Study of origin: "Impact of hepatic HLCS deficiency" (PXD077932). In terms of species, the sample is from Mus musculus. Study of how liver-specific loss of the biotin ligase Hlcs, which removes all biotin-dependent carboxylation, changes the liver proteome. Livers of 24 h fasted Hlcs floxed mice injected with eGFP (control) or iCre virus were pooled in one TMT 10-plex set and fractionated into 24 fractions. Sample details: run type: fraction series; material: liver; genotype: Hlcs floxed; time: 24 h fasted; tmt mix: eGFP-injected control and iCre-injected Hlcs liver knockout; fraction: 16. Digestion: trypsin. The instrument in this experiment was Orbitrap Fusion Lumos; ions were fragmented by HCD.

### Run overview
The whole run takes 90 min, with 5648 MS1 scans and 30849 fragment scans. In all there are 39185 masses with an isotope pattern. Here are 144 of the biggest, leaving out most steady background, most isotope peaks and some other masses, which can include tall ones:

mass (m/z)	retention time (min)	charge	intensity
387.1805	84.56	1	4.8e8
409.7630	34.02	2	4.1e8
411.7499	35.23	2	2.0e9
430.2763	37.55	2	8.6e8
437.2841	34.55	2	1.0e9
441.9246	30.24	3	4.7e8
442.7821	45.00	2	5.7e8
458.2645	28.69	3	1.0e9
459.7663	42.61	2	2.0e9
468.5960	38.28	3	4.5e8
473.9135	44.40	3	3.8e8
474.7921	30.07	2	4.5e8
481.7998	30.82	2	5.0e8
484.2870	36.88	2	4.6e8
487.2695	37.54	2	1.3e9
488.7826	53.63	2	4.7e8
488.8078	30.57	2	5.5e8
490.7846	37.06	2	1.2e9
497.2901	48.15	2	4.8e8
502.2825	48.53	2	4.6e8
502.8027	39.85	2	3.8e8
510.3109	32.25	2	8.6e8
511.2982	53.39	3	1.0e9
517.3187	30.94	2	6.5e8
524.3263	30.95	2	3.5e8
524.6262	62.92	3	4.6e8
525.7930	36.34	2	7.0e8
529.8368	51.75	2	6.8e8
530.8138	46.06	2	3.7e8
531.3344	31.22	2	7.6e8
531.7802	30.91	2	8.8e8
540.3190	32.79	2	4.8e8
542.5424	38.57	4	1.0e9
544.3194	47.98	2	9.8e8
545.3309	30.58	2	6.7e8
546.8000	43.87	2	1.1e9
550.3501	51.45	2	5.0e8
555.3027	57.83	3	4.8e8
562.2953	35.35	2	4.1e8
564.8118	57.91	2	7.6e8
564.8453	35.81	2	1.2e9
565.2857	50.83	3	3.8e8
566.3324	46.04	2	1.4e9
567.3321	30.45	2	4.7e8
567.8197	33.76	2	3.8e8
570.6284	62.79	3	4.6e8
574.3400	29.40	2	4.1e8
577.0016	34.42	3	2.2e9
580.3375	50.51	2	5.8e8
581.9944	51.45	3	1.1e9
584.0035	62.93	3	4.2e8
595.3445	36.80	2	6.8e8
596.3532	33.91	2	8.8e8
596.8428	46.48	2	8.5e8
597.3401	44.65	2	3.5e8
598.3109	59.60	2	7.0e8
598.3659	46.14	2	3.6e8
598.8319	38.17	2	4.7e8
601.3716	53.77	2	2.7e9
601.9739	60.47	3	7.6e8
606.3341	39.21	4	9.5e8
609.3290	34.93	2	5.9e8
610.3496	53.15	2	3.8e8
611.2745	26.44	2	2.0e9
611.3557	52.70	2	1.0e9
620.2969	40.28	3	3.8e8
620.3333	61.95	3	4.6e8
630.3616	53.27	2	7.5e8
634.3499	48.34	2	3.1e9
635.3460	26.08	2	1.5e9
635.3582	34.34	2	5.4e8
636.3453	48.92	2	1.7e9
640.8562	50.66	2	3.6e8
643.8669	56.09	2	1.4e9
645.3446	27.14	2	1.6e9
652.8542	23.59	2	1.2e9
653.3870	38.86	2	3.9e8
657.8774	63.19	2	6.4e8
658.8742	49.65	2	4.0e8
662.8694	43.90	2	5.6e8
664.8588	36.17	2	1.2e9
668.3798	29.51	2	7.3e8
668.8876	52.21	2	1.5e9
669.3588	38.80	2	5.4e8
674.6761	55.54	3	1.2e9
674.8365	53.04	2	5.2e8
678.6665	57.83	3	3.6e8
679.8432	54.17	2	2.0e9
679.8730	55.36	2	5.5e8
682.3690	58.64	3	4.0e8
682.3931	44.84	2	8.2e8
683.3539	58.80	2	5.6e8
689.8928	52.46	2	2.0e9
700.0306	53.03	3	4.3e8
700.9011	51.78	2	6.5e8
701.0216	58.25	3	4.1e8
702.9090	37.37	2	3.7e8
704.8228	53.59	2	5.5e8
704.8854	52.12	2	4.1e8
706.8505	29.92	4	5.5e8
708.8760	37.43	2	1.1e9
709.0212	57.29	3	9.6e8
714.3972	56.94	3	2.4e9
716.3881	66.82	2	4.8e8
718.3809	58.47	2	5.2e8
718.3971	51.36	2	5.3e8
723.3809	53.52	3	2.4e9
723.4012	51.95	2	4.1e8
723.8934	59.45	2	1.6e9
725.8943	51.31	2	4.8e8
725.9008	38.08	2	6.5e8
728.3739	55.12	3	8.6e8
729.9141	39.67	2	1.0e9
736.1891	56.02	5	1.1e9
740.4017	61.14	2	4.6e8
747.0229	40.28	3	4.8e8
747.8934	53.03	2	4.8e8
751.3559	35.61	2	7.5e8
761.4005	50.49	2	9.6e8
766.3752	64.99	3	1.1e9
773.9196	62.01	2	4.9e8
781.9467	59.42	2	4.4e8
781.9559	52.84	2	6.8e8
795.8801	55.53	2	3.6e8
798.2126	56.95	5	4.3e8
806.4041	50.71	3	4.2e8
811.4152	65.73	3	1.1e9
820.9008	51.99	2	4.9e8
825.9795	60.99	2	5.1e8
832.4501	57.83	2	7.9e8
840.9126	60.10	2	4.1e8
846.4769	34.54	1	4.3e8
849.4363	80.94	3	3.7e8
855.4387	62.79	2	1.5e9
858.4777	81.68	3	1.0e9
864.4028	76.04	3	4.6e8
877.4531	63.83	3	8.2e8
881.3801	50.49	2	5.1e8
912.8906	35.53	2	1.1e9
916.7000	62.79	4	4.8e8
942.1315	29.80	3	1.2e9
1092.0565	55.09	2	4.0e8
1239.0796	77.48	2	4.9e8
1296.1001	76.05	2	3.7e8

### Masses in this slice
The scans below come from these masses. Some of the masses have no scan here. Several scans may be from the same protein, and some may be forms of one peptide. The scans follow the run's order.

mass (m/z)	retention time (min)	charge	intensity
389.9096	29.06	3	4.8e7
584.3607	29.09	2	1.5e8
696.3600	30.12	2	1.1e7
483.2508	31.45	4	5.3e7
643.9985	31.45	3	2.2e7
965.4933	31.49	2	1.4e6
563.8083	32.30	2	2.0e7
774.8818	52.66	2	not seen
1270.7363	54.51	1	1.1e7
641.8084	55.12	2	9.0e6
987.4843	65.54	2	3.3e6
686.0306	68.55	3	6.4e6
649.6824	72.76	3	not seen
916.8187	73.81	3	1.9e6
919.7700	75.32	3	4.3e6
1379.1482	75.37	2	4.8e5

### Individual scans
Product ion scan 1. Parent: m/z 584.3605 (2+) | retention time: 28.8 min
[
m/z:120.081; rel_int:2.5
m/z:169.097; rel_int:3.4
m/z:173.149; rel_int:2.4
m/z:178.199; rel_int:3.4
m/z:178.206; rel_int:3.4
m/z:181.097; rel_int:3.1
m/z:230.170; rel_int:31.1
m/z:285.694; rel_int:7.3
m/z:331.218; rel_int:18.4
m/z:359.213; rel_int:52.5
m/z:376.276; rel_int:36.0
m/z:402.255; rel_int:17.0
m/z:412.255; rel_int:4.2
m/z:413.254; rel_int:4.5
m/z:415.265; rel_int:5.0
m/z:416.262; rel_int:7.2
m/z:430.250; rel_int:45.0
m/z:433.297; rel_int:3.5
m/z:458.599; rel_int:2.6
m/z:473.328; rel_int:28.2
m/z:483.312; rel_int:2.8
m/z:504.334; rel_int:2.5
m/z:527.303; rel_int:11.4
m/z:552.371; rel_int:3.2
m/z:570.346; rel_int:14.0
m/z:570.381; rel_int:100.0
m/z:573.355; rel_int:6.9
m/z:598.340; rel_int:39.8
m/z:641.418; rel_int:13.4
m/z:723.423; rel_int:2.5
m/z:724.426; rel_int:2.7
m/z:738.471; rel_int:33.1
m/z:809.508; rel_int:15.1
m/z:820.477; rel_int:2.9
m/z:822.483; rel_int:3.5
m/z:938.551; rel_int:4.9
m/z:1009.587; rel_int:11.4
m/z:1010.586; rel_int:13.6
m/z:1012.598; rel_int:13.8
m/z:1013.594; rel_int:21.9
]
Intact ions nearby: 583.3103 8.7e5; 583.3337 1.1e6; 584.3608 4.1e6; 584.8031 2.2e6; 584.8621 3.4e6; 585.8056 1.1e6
Peptide call: [+229.1629]-EAPAPPK[+229.1629] (99%)
Peaks accounted for: 376.276 (y1) | 473.328 (y2) | 570.381 (y3) | 641.418 (y4) | 738.471 (y5) | 809.508 (y6) | 359.213 (b1) | 430.250 (b2) | 527.303 (b3) | 598.340 (b4) | 552.371 (y3-H2O) | 331.218 (a1) | 402.255 (a2) | 570.346 (a4) | 169.097 (internal-AP) | 230.170 (intact tag)

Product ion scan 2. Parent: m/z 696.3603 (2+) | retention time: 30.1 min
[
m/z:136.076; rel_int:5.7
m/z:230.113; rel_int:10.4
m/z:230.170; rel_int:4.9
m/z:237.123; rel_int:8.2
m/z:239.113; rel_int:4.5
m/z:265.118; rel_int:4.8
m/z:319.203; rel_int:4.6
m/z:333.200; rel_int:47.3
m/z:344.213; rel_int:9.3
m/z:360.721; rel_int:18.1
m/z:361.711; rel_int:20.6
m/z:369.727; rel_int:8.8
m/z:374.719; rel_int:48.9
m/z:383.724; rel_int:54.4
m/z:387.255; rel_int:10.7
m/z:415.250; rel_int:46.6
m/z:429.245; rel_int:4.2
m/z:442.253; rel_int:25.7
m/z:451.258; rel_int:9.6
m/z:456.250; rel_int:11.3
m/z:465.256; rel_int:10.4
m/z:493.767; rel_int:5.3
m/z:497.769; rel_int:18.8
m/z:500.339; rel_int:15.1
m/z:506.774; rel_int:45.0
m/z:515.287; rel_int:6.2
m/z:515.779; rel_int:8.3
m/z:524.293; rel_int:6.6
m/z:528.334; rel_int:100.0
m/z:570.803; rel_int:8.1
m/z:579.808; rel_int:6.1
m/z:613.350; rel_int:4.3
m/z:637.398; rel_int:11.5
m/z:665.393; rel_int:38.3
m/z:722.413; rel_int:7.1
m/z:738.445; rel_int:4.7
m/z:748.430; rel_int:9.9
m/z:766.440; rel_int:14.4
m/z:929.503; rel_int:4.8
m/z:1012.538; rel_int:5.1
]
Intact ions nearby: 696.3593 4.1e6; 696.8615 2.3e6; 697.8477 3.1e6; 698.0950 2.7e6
Peptide call: [+229.1629]-NAIHTYTQAGS (99%)
Peaks accounted for: 344.213 (b1) | 415.250 (b2) | 528.334 (b3) | 665.393 (b4) | 766.440 (b5) | 383.724 (b5²⁺) | 929.503 (b6) | 465.256 (b6²⁺) | 515.779 (b7²⁺) | 579.808 (b8²⁺) | 748.430 (b5-H2O) | 374.719 (b5-H2O²⁺) | 456.250 (b6-H2O²⁺) | 1012.538 (b7-H2O) | 506.774 (b7-H2O²⁺) | 570.803 (b8-H2O²⁺) | 387.255 (a2) | 500.339 (a3) | 637.398 (a4) | 738.445 (a5) | 230.113 (internal-TQ) | 237.123 (internal-TY-CO) | 239.113 (internal-HT) | 265.118 (internal-TY) | 136.076 (immonium Y) | 230.170 (intact tag)

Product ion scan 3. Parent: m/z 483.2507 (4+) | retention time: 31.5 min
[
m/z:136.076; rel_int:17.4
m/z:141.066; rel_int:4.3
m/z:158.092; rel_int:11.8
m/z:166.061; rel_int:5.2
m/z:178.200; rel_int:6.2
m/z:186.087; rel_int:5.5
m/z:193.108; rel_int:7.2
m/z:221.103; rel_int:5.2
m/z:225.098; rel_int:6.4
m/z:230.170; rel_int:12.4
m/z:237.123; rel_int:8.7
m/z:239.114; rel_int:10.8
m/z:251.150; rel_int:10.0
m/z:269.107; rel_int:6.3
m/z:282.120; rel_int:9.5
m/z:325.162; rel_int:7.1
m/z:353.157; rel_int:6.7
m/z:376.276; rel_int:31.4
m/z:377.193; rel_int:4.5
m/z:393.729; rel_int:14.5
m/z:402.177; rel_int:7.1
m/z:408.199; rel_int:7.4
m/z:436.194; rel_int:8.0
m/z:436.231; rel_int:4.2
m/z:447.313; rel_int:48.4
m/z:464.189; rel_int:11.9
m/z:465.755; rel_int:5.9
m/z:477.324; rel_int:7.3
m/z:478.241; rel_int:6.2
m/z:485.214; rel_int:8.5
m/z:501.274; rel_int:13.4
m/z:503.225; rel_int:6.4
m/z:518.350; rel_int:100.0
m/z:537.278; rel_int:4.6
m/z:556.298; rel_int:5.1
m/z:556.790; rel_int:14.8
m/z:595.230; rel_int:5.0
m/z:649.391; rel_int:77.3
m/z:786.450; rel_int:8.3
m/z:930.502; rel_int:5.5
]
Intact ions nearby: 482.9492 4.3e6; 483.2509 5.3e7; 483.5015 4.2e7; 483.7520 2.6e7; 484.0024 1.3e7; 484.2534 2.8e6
Peptide call: NAIHTYTQAGSHMAAK[+229.1629] (99%)
Peaks accounted for: 376.276 (y1) | 447.313 (y2) | 518.350 (y3) | 649.391 (y4) | 786.450 (y5) | 393.729 (y5²⁺) | 930.502 (y7) | 465.755 (y7²⁺) | 501.274 (y8²⁺) | 186.087 (b2) | 436.231 (b4) | 537.278 (b5) | 556.298 (y9-H2O²⁺) | 556.790 (y9-NH3²⁺) | 158.092 (a2) | 221.103 (internal-HT-H2O) | 225.098 (internal-SH) | 239.114 (internal-HT) | 251.150 (internal-IH) | 269.107 (internal-HM) | 282.120 (internal-GSH) | 353.157 (internal-AGSH) | 402.177 (internal-HTY) | 503.225 (internal-HTYT) | 136.076 (immonium Y) | 230.170 (intact tag)

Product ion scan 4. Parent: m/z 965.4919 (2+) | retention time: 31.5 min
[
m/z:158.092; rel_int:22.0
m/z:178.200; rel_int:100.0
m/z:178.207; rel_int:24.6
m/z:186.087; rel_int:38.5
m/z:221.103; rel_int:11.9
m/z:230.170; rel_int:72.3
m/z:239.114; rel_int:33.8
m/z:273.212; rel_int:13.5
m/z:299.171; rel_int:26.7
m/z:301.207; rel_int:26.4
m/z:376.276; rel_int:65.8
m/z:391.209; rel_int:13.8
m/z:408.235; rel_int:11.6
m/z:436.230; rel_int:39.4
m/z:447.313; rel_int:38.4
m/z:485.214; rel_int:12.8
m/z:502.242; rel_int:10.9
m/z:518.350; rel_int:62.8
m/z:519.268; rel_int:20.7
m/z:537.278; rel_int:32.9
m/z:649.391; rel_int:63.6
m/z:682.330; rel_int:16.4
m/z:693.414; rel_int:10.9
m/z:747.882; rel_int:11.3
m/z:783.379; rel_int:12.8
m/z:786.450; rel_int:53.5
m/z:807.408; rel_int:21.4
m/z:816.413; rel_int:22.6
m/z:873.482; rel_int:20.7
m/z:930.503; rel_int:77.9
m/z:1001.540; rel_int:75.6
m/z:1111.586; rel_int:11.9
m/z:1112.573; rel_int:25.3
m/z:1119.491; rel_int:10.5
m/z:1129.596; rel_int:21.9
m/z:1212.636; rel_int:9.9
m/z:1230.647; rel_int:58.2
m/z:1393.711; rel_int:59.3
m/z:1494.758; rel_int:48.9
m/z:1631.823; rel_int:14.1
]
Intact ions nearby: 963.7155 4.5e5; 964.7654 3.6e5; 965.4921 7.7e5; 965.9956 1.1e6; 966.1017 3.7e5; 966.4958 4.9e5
Same neutral mass as scan 3, in a different charge state and at about the same time. Shared peaks include that scan's b4, b5, y1, y2, y3, y4, y5 and y7.
Peptide call: NAIHTYTQAGSHMAAK[+229.1629] (99%)
Peaks accounted for: 376.276 (y1) | 447.313 (y2) | 518.350 (y3) | 649.391 (y4) | 786.450 (y5) | 873.482 (y6) | 930.503 (y7) | 1001.540 (y8) | 1129.596 (y9) | 1230.647 (y10) | 1393.711 (y11) | 1494.758 (y12) | 747.882 (y12²⁺) | 1631.823 (y13) | 816.413 (y13²⁺) | 186.087 (b2) | 299.171 (b3) | 436.230 (b4) | 537.278 (b5) | 1111.586 (y9-H2O) | 1112.573 (y9-NH3) | 1212.636 (y10-H2O) | 807.408 (y13-H2O²⁺) | 519.268 (b5-H2O) | 682.330 (b6-H2O) | 783.379 (b7-H2O) | 158.092 (a2) | 408.235 (a4) | 221.103 (internal-HT-H2O) | 239.114 (internal-HT) | 230.170 (intact tag)

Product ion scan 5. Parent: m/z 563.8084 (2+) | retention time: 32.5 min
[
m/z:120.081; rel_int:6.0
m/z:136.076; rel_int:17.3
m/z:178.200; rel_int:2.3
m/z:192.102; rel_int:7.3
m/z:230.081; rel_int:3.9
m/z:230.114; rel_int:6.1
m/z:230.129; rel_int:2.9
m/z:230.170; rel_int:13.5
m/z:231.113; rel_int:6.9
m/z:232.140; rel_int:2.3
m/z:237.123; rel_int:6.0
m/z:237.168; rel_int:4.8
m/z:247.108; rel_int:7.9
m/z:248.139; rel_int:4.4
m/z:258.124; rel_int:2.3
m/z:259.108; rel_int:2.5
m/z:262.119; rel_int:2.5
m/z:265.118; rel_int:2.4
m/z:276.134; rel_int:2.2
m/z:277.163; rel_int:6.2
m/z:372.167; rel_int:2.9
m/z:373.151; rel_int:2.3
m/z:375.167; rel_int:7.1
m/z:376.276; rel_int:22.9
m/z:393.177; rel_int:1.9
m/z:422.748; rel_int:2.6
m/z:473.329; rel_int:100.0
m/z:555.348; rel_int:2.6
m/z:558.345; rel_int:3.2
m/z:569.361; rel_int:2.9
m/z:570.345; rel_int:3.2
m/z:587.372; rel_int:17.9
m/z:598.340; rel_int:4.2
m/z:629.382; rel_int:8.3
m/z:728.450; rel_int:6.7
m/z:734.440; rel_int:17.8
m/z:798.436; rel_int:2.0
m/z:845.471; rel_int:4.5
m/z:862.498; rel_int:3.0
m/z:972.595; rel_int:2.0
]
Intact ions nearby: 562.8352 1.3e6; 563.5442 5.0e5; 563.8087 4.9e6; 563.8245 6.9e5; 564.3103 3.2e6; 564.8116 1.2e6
Peptide call: YTQFNPK[+229.1629] (99%)
Peaks accounted for: 376.276 (y1) | 473.329 (y2) | 587.372 (y3) | 734.440 (y4) | 862.498 (y5) | 265.118 (b2) | 393.177 (b3) | 569.361 (y3-H2O) | 570.345 (y3-NH3) | 845.471 (y5-NH3) | 247.108 (b2-H2O) | 375.167 (b3-H2O) | 237.123 (a2) | 230.114 (internal-TQ) | 248.139 (internal-QF-CO) | 262.119 (internal-FN) | 276.134 (internal-QF) | 120.081 (immonium F) | 136.076 (immonium Y) | 230.170 (intact tag)

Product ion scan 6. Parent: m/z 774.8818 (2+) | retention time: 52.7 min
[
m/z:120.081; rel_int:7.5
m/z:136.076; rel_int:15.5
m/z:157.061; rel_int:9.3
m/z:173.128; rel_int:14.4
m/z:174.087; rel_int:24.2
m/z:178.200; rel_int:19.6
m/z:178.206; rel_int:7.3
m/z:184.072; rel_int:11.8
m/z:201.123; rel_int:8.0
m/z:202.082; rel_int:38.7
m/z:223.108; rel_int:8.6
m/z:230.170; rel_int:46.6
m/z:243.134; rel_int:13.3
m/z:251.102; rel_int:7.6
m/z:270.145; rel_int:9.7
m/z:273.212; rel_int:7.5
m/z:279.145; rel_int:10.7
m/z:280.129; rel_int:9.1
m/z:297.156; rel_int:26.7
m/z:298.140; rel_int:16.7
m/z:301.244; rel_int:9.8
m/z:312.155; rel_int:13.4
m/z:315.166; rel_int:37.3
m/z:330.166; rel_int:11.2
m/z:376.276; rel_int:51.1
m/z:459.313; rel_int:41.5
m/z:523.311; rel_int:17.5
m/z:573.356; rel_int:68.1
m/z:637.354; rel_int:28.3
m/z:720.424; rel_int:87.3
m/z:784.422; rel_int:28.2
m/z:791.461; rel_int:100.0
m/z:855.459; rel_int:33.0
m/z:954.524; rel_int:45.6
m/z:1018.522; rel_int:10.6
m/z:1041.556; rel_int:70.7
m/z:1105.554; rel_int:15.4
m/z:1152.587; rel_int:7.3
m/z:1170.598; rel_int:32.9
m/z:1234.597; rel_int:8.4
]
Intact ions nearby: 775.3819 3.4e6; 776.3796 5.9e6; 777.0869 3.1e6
Peptide call: NSLESYAFNM[+15.9949]K[+229.1629] (99%)
Peaks accounted for: 376.276 (y1) | 523.311 (y2) | 637.354 (y3) | 784.422 (y4) | 855.459 (y5) | 1018.522 (y6) | 1105.554 (y7) | 1234.597 (y8) | 202.082 (b2) | 315.166 (b3) | 459.313 (y2-CH4SO) | 573.356 (y3-CH4SO) | 720.424 (y4-CH4SO) | 791.461 (y5-CH4SO) | 954.524 (y6-CH4SO) | 1041.556 (y7-CH4SO) | 1170.598 (y8-CH4SO) | 184.072 (b2-H2O) | 297.156 (b3-H2O) | 298.140 (b3-NH3) | 174.087 (a2) | 312.155 (internal-SLE-H2O) | 330.166 (internal-SLE) | 120.081 (immonium F) | 136.076 (immonium Y) | 230.170 (intact tag)

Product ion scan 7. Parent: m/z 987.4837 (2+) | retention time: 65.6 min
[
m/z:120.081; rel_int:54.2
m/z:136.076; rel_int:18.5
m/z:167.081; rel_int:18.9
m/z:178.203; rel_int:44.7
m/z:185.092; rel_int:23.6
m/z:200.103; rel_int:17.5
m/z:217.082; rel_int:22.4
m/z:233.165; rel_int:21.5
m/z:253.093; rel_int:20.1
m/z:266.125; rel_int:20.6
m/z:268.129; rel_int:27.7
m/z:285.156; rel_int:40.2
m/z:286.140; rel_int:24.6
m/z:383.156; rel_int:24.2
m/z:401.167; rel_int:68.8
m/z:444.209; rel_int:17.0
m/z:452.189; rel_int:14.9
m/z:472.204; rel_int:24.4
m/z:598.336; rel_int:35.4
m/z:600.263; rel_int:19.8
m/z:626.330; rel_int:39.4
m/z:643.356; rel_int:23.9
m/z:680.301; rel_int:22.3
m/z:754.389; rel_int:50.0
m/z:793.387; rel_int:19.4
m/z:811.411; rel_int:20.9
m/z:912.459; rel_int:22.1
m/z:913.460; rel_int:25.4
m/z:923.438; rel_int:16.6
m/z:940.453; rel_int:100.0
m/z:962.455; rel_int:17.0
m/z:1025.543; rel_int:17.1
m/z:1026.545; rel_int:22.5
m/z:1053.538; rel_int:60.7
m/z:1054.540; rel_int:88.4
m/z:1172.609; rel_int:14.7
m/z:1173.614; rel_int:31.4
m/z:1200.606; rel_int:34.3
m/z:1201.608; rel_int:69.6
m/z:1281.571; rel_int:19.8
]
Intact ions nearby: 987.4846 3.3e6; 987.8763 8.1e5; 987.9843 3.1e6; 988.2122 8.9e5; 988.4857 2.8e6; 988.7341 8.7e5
Peptide call: FLLDHQGELFPSTDAQGV (90%)
Peaks accounted for: 626.330 (b5) | 754.389 (b6) | 811.411 (b7) | 940.453 (b8) | 1053.538 (b9) | 1200.606 (b10) | 285.156 (y3-H2O) | 286.140 (y3-NH3) | 472.204 (y5-NH3) | 233.165 (a2) | 598.336 (a5) | 912.459 (a8) | 1025.543 (a9) | 1172.609 (a10) | 401.167 (internal-PSTD) | 452.189 (internal-HQGE) | 600.263 (internal-PSTDAQ) | 120.081 (immonium F) | 913.460 (a8+i)

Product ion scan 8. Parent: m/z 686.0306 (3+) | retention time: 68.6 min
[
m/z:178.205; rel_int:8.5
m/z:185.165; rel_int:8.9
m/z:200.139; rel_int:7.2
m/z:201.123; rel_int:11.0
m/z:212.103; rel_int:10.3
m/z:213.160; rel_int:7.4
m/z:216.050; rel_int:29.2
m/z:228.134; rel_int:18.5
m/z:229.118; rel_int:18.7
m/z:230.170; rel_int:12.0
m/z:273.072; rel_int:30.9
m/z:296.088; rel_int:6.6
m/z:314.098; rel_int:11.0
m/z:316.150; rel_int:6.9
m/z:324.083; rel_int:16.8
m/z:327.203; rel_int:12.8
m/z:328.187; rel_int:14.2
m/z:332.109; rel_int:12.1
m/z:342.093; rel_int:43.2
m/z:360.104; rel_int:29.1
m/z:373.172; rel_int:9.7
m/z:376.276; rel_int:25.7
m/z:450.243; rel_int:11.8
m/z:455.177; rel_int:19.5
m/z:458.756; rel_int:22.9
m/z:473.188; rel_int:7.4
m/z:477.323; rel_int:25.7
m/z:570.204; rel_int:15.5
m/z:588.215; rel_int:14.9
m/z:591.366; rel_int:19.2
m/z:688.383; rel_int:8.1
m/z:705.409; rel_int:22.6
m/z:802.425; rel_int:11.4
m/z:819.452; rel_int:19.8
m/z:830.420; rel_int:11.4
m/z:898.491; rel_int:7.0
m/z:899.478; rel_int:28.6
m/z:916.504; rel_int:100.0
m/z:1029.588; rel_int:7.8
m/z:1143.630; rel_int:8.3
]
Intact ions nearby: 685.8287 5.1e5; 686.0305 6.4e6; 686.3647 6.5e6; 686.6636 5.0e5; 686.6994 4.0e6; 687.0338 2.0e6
Peptide call: no confident match

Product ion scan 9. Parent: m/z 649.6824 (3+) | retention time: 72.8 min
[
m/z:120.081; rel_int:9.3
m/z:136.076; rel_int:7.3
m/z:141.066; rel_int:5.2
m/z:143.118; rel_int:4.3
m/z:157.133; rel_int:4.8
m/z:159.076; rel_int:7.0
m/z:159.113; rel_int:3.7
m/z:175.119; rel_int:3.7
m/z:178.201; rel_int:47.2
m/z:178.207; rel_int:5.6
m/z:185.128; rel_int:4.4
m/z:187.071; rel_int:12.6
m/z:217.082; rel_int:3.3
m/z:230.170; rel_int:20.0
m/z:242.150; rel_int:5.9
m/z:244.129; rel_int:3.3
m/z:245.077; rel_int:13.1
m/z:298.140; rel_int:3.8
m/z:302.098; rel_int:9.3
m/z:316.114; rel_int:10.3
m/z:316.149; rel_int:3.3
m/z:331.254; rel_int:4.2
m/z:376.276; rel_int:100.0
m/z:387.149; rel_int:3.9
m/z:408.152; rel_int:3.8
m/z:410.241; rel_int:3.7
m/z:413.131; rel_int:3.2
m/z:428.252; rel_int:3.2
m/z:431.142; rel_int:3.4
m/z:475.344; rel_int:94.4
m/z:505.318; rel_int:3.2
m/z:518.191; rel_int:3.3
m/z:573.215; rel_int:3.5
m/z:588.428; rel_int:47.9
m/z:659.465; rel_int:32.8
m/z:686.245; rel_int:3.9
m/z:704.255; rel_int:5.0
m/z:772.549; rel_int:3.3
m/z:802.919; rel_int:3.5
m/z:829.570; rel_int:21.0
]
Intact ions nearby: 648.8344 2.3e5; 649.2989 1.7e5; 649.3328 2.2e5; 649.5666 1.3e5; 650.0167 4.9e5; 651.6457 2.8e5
Peptide call: GEDEAAMVESVGLALVK[+229.1629] (99%)
Peaks accounted for: 376.276 (y1) | 475.344 (y2) | 588.428 (y3) | 659.465 (y4) | 772.549 (y5) | 829.570 (y6) | 187.071 (b2) | 302.098 (b3) | 431.142 (b4) | 573.215 (b6) | 704.255 (b7) | 413.131 (b4-H2O) | 686.245 (b7-H2O) | 159.076 (a2) | 157.133 (internal-LA-CO) | 185.128 (internal-LA) | 217.082 (internal-ES) | 242.150 (internal-GLA) | 244.129 (internal-SVG) | 245.077 (internal-ED) | 298.140 (internal-VES-H2O) | 316.114 (internal-DEA) | 316.149 (internal-VES) | 387.149 (internal-DEAA) | 230.170 (intact tag)

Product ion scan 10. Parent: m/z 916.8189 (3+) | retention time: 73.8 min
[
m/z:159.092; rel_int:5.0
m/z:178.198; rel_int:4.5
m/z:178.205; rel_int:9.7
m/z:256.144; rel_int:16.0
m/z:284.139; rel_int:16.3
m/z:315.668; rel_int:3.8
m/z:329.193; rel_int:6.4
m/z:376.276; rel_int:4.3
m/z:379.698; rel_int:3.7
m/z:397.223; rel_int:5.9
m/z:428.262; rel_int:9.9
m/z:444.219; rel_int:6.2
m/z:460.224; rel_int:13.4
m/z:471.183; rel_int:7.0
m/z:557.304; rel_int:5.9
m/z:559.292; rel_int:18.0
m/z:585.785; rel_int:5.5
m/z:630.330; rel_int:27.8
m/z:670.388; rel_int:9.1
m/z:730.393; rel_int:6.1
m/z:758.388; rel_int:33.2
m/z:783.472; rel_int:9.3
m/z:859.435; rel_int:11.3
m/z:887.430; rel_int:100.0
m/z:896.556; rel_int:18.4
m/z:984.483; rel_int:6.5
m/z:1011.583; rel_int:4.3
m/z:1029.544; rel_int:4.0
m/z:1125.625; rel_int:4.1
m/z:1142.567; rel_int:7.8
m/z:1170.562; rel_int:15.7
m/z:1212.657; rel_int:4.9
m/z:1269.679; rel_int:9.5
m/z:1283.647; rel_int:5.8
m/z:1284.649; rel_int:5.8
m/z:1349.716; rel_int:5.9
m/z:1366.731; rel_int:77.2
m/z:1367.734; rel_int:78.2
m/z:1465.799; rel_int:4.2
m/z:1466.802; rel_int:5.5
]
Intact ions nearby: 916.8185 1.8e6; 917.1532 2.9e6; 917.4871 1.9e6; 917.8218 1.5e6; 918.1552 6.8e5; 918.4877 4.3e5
Peptide call: [+229.1629]-DDVAQEPWLVPGSNDLLLEVGPR (99%)
Peaks accounted for: 329.193 (y3) | 428.262 (y4) | 557.304 (y5) | 670.388 (y6) | 783.472 (y7) | 896.556 (y8) | 1011.583 (y9) | 1125.625 (y10) | 1212.657 (y11) | 1269.679 (y12) | 1366.731 (y13) | 1465.799 (y14) | 460.224 (b2) | 559.292 (b3) | 630.330 (b4) | 758.388 (b5) | 887.430 (b6) | 984.483 (b7) | 1170.562 (b8) | 1283.647 (b9) | 1349.716 (y13-NH3) | 730.393 (a5) | 859.435 (a6) | 1142.567 (a8) | 256.144 (internal-PW-CO) | 284.139 (internal-PW) | 397.223 (internal-PWL) | 471.183 (internal-PGSND) | 159.092 (immonium W) | 1284.649 (b9+i) | 1367.734 (y13+i) | 1466.802 (y14+i)

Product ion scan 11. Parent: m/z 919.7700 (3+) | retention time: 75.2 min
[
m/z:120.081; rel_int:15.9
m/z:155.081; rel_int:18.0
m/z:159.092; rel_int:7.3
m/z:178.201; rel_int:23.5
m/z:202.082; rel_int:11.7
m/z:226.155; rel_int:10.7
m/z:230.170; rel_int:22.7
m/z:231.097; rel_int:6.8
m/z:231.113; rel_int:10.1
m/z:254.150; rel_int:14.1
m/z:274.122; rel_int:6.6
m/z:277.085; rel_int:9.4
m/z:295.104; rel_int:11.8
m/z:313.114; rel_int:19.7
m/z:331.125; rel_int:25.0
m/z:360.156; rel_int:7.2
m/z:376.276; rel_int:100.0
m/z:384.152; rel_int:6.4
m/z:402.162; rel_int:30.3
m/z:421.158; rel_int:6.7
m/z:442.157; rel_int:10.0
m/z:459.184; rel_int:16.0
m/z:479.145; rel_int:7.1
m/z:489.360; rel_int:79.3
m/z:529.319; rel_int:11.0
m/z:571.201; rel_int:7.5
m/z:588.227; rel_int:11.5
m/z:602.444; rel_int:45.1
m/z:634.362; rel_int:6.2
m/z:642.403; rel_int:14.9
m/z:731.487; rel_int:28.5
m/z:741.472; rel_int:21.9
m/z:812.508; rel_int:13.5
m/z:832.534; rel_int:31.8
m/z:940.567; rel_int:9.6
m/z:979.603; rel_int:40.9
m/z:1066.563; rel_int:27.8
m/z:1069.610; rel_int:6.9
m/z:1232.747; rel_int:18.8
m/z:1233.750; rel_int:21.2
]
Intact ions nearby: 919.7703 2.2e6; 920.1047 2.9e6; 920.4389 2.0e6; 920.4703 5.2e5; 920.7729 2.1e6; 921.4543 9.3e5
Peptide call: [+42.0106]-SSNAGEWC[+57.0215]LM[+15.9949]ESDPGVFTELIK[+229.1629] (98%)
Peaks accounted for: 376.276 (y1) | 489.360 (y2) | 602.444 (y3) | 731.487 (y4) | 832.534 (y5) | 979.603 (y6) | 1232.747 (y9) | 331.125 (b3) | 402.162 (b4) | 459.184 (b5) | 588.227 (b6) | 313.114 (b3-H2O) | 384.152 (b4-H2O) | 442.157 (b5-NH3) | 571.201 (b6-NH3) | 155.081 (internal-PG) | 202.082 (internal-SN) | 231.097 (internal-TE) | 254.150 (internal-PGV) | 274.122 (internal-C[+57.0215]L) | 277.085 (internal-M[+15.9949]E) | 421.158 (internal-C[+57.0215]LM[+15.9949]) | 479.145 (internal-M[+15.9949]ESD) | 120.081 (immonium F) | 159.092 (immonium W) | 230.170 (intact tag) | 1233.750 (y9+i)

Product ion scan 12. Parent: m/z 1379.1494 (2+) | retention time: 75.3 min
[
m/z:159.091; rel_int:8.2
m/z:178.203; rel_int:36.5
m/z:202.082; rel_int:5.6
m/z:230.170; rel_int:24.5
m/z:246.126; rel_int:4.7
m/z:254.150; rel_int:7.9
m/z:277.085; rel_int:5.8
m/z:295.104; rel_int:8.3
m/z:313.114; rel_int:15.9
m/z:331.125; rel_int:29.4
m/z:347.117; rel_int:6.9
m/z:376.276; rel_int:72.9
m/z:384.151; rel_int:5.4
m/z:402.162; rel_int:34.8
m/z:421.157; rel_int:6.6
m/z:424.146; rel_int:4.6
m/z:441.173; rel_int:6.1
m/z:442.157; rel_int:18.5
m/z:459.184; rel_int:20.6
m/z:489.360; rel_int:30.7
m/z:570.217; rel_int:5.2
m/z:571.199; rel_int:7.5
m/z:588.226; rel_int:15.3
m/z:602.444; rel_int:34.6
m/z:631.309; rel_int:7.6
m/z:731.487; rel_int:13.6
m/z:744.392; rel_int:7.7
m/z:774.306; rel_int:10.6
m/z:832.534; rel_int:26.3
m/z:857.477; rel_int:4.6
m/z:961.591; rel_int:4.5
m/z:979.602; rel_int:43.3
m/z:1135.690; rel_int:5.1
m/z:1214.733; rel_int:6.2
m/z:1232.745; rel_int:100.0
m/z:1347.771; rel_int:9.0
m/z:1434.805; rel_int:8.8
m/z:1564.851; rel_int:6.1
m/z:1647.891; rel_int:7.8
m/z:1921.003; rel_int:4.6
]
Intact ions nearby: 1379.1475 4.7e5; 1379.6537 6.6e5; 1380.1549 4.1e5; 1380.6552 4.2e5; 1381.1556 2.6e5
Same neutral mass as scan 11, at another charge and at about the same time. Recurring here: that scan's b6, y1, y2, y3, y4, y5, y6 and y9.
Peptide call: [+42.0106]-SSNAGEWC[+57.0215]LM[+15.9949]ESDPGVFTELIK[+229.1629] (99%)
Peaks accounted for: 376.276 (y1) | 489.360 (y2) | 602.444 (y3) | 731.487 (y4) | 832.534 (y5) | 979.602 (y6) | 1135.690 (y8) | 1232.745 (y9) | 1347.771 (y10) | 1434.805 (y11) | 331.125 (b3) | 402.162 (b4) | 459.184 (b5) | 588.226 (b6) | 774.306 (b7) | 961.591 (y6-H2O) | 1214.733 (y9-H2O) | 313.114 (b3-H2O) | 384.151 (b4-H2O) | 441.173 (b5-H2O) | 442.157 (b5-NH3) | 570.217 (b6-H2O) | 571.199 (b6-NH3) | 202.082 (internal-SN) | 254.150 (internal-PGV) | 277.085 (internal-M[+15.9949]E) | 347.117 (internal-WC[+57.0215]) | 421.157 (internal-C[+57.0215]LM[+15.9949]) | 631.309 (internal-PGVFTE) | 159.091 (immonium W) | 230.170 (intact tag)

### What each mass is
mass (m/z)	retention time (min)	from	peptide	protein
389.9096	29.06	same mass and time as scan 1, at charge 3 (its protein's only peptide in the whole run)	[+229.1629]-EAPAPPK[+229.1629]	Rpl23a (rests on one peptide)
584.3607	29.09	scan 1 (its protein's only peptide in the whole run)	[+229.1629]-EAPAPPK[+229.1629]	Rpl23a (rests on one peptide)
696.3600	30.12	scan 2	[+229.1629]-NAIHTYTQAGS	Cat
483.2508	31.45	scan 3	NAIHTYTQAGSHMAAK[+229.1629]	Cat
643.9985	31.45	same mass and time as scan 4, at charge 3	NAIHTYTQAGSHMAAK[+229.1629]	Cat
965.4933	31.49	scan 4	NAIHTYTQAGSHMAAK[+229.1629]	Cat
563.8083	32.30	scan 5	YTQFNPK[+229.1629]	Gne
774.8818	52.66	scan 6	NSLESYAFNM[+15.9949]K[+229.1629]	Hspa8
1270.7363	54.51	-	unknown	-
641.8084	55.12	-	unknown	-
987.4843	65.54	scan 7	FLLDHQGELFPSTDAQGV	Arhgap1
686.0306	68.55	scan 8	unknown	-
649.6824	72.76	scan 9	GEDEAAMVESVGLALVK[+229.1629]	Gne
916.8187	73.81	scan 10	[+229.1629]-DDVAQEPWLVPGSNDLLLEVGPR	Pfas
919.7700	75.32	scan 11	[+42.0106]-SSNAGEWC[+57.0215]LM[+15.9949]ESDPGVFTELIK[+229.1629]	Uchl5
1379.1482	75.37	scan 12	[+42.0106]-SSNAGEWC[+57.0215]LM[+15.9949]ESDPGVFTELIK[+229.1629]	Uchl5

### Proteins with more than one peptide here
- Scans 2, 3 and 4: 2 peptides of Catalase (Cat, P24270). These scans cover residues 507-522 of its 527 residues.
- Scans 5 and 9: 2 peptides of Bifunctional UDP-N-acetylglucosamine 2-epimerase/N-acetylmannosamine kinase (Gne, Q91WG8). These scans cover residues 78-94 and 434-440 of its 722 residues.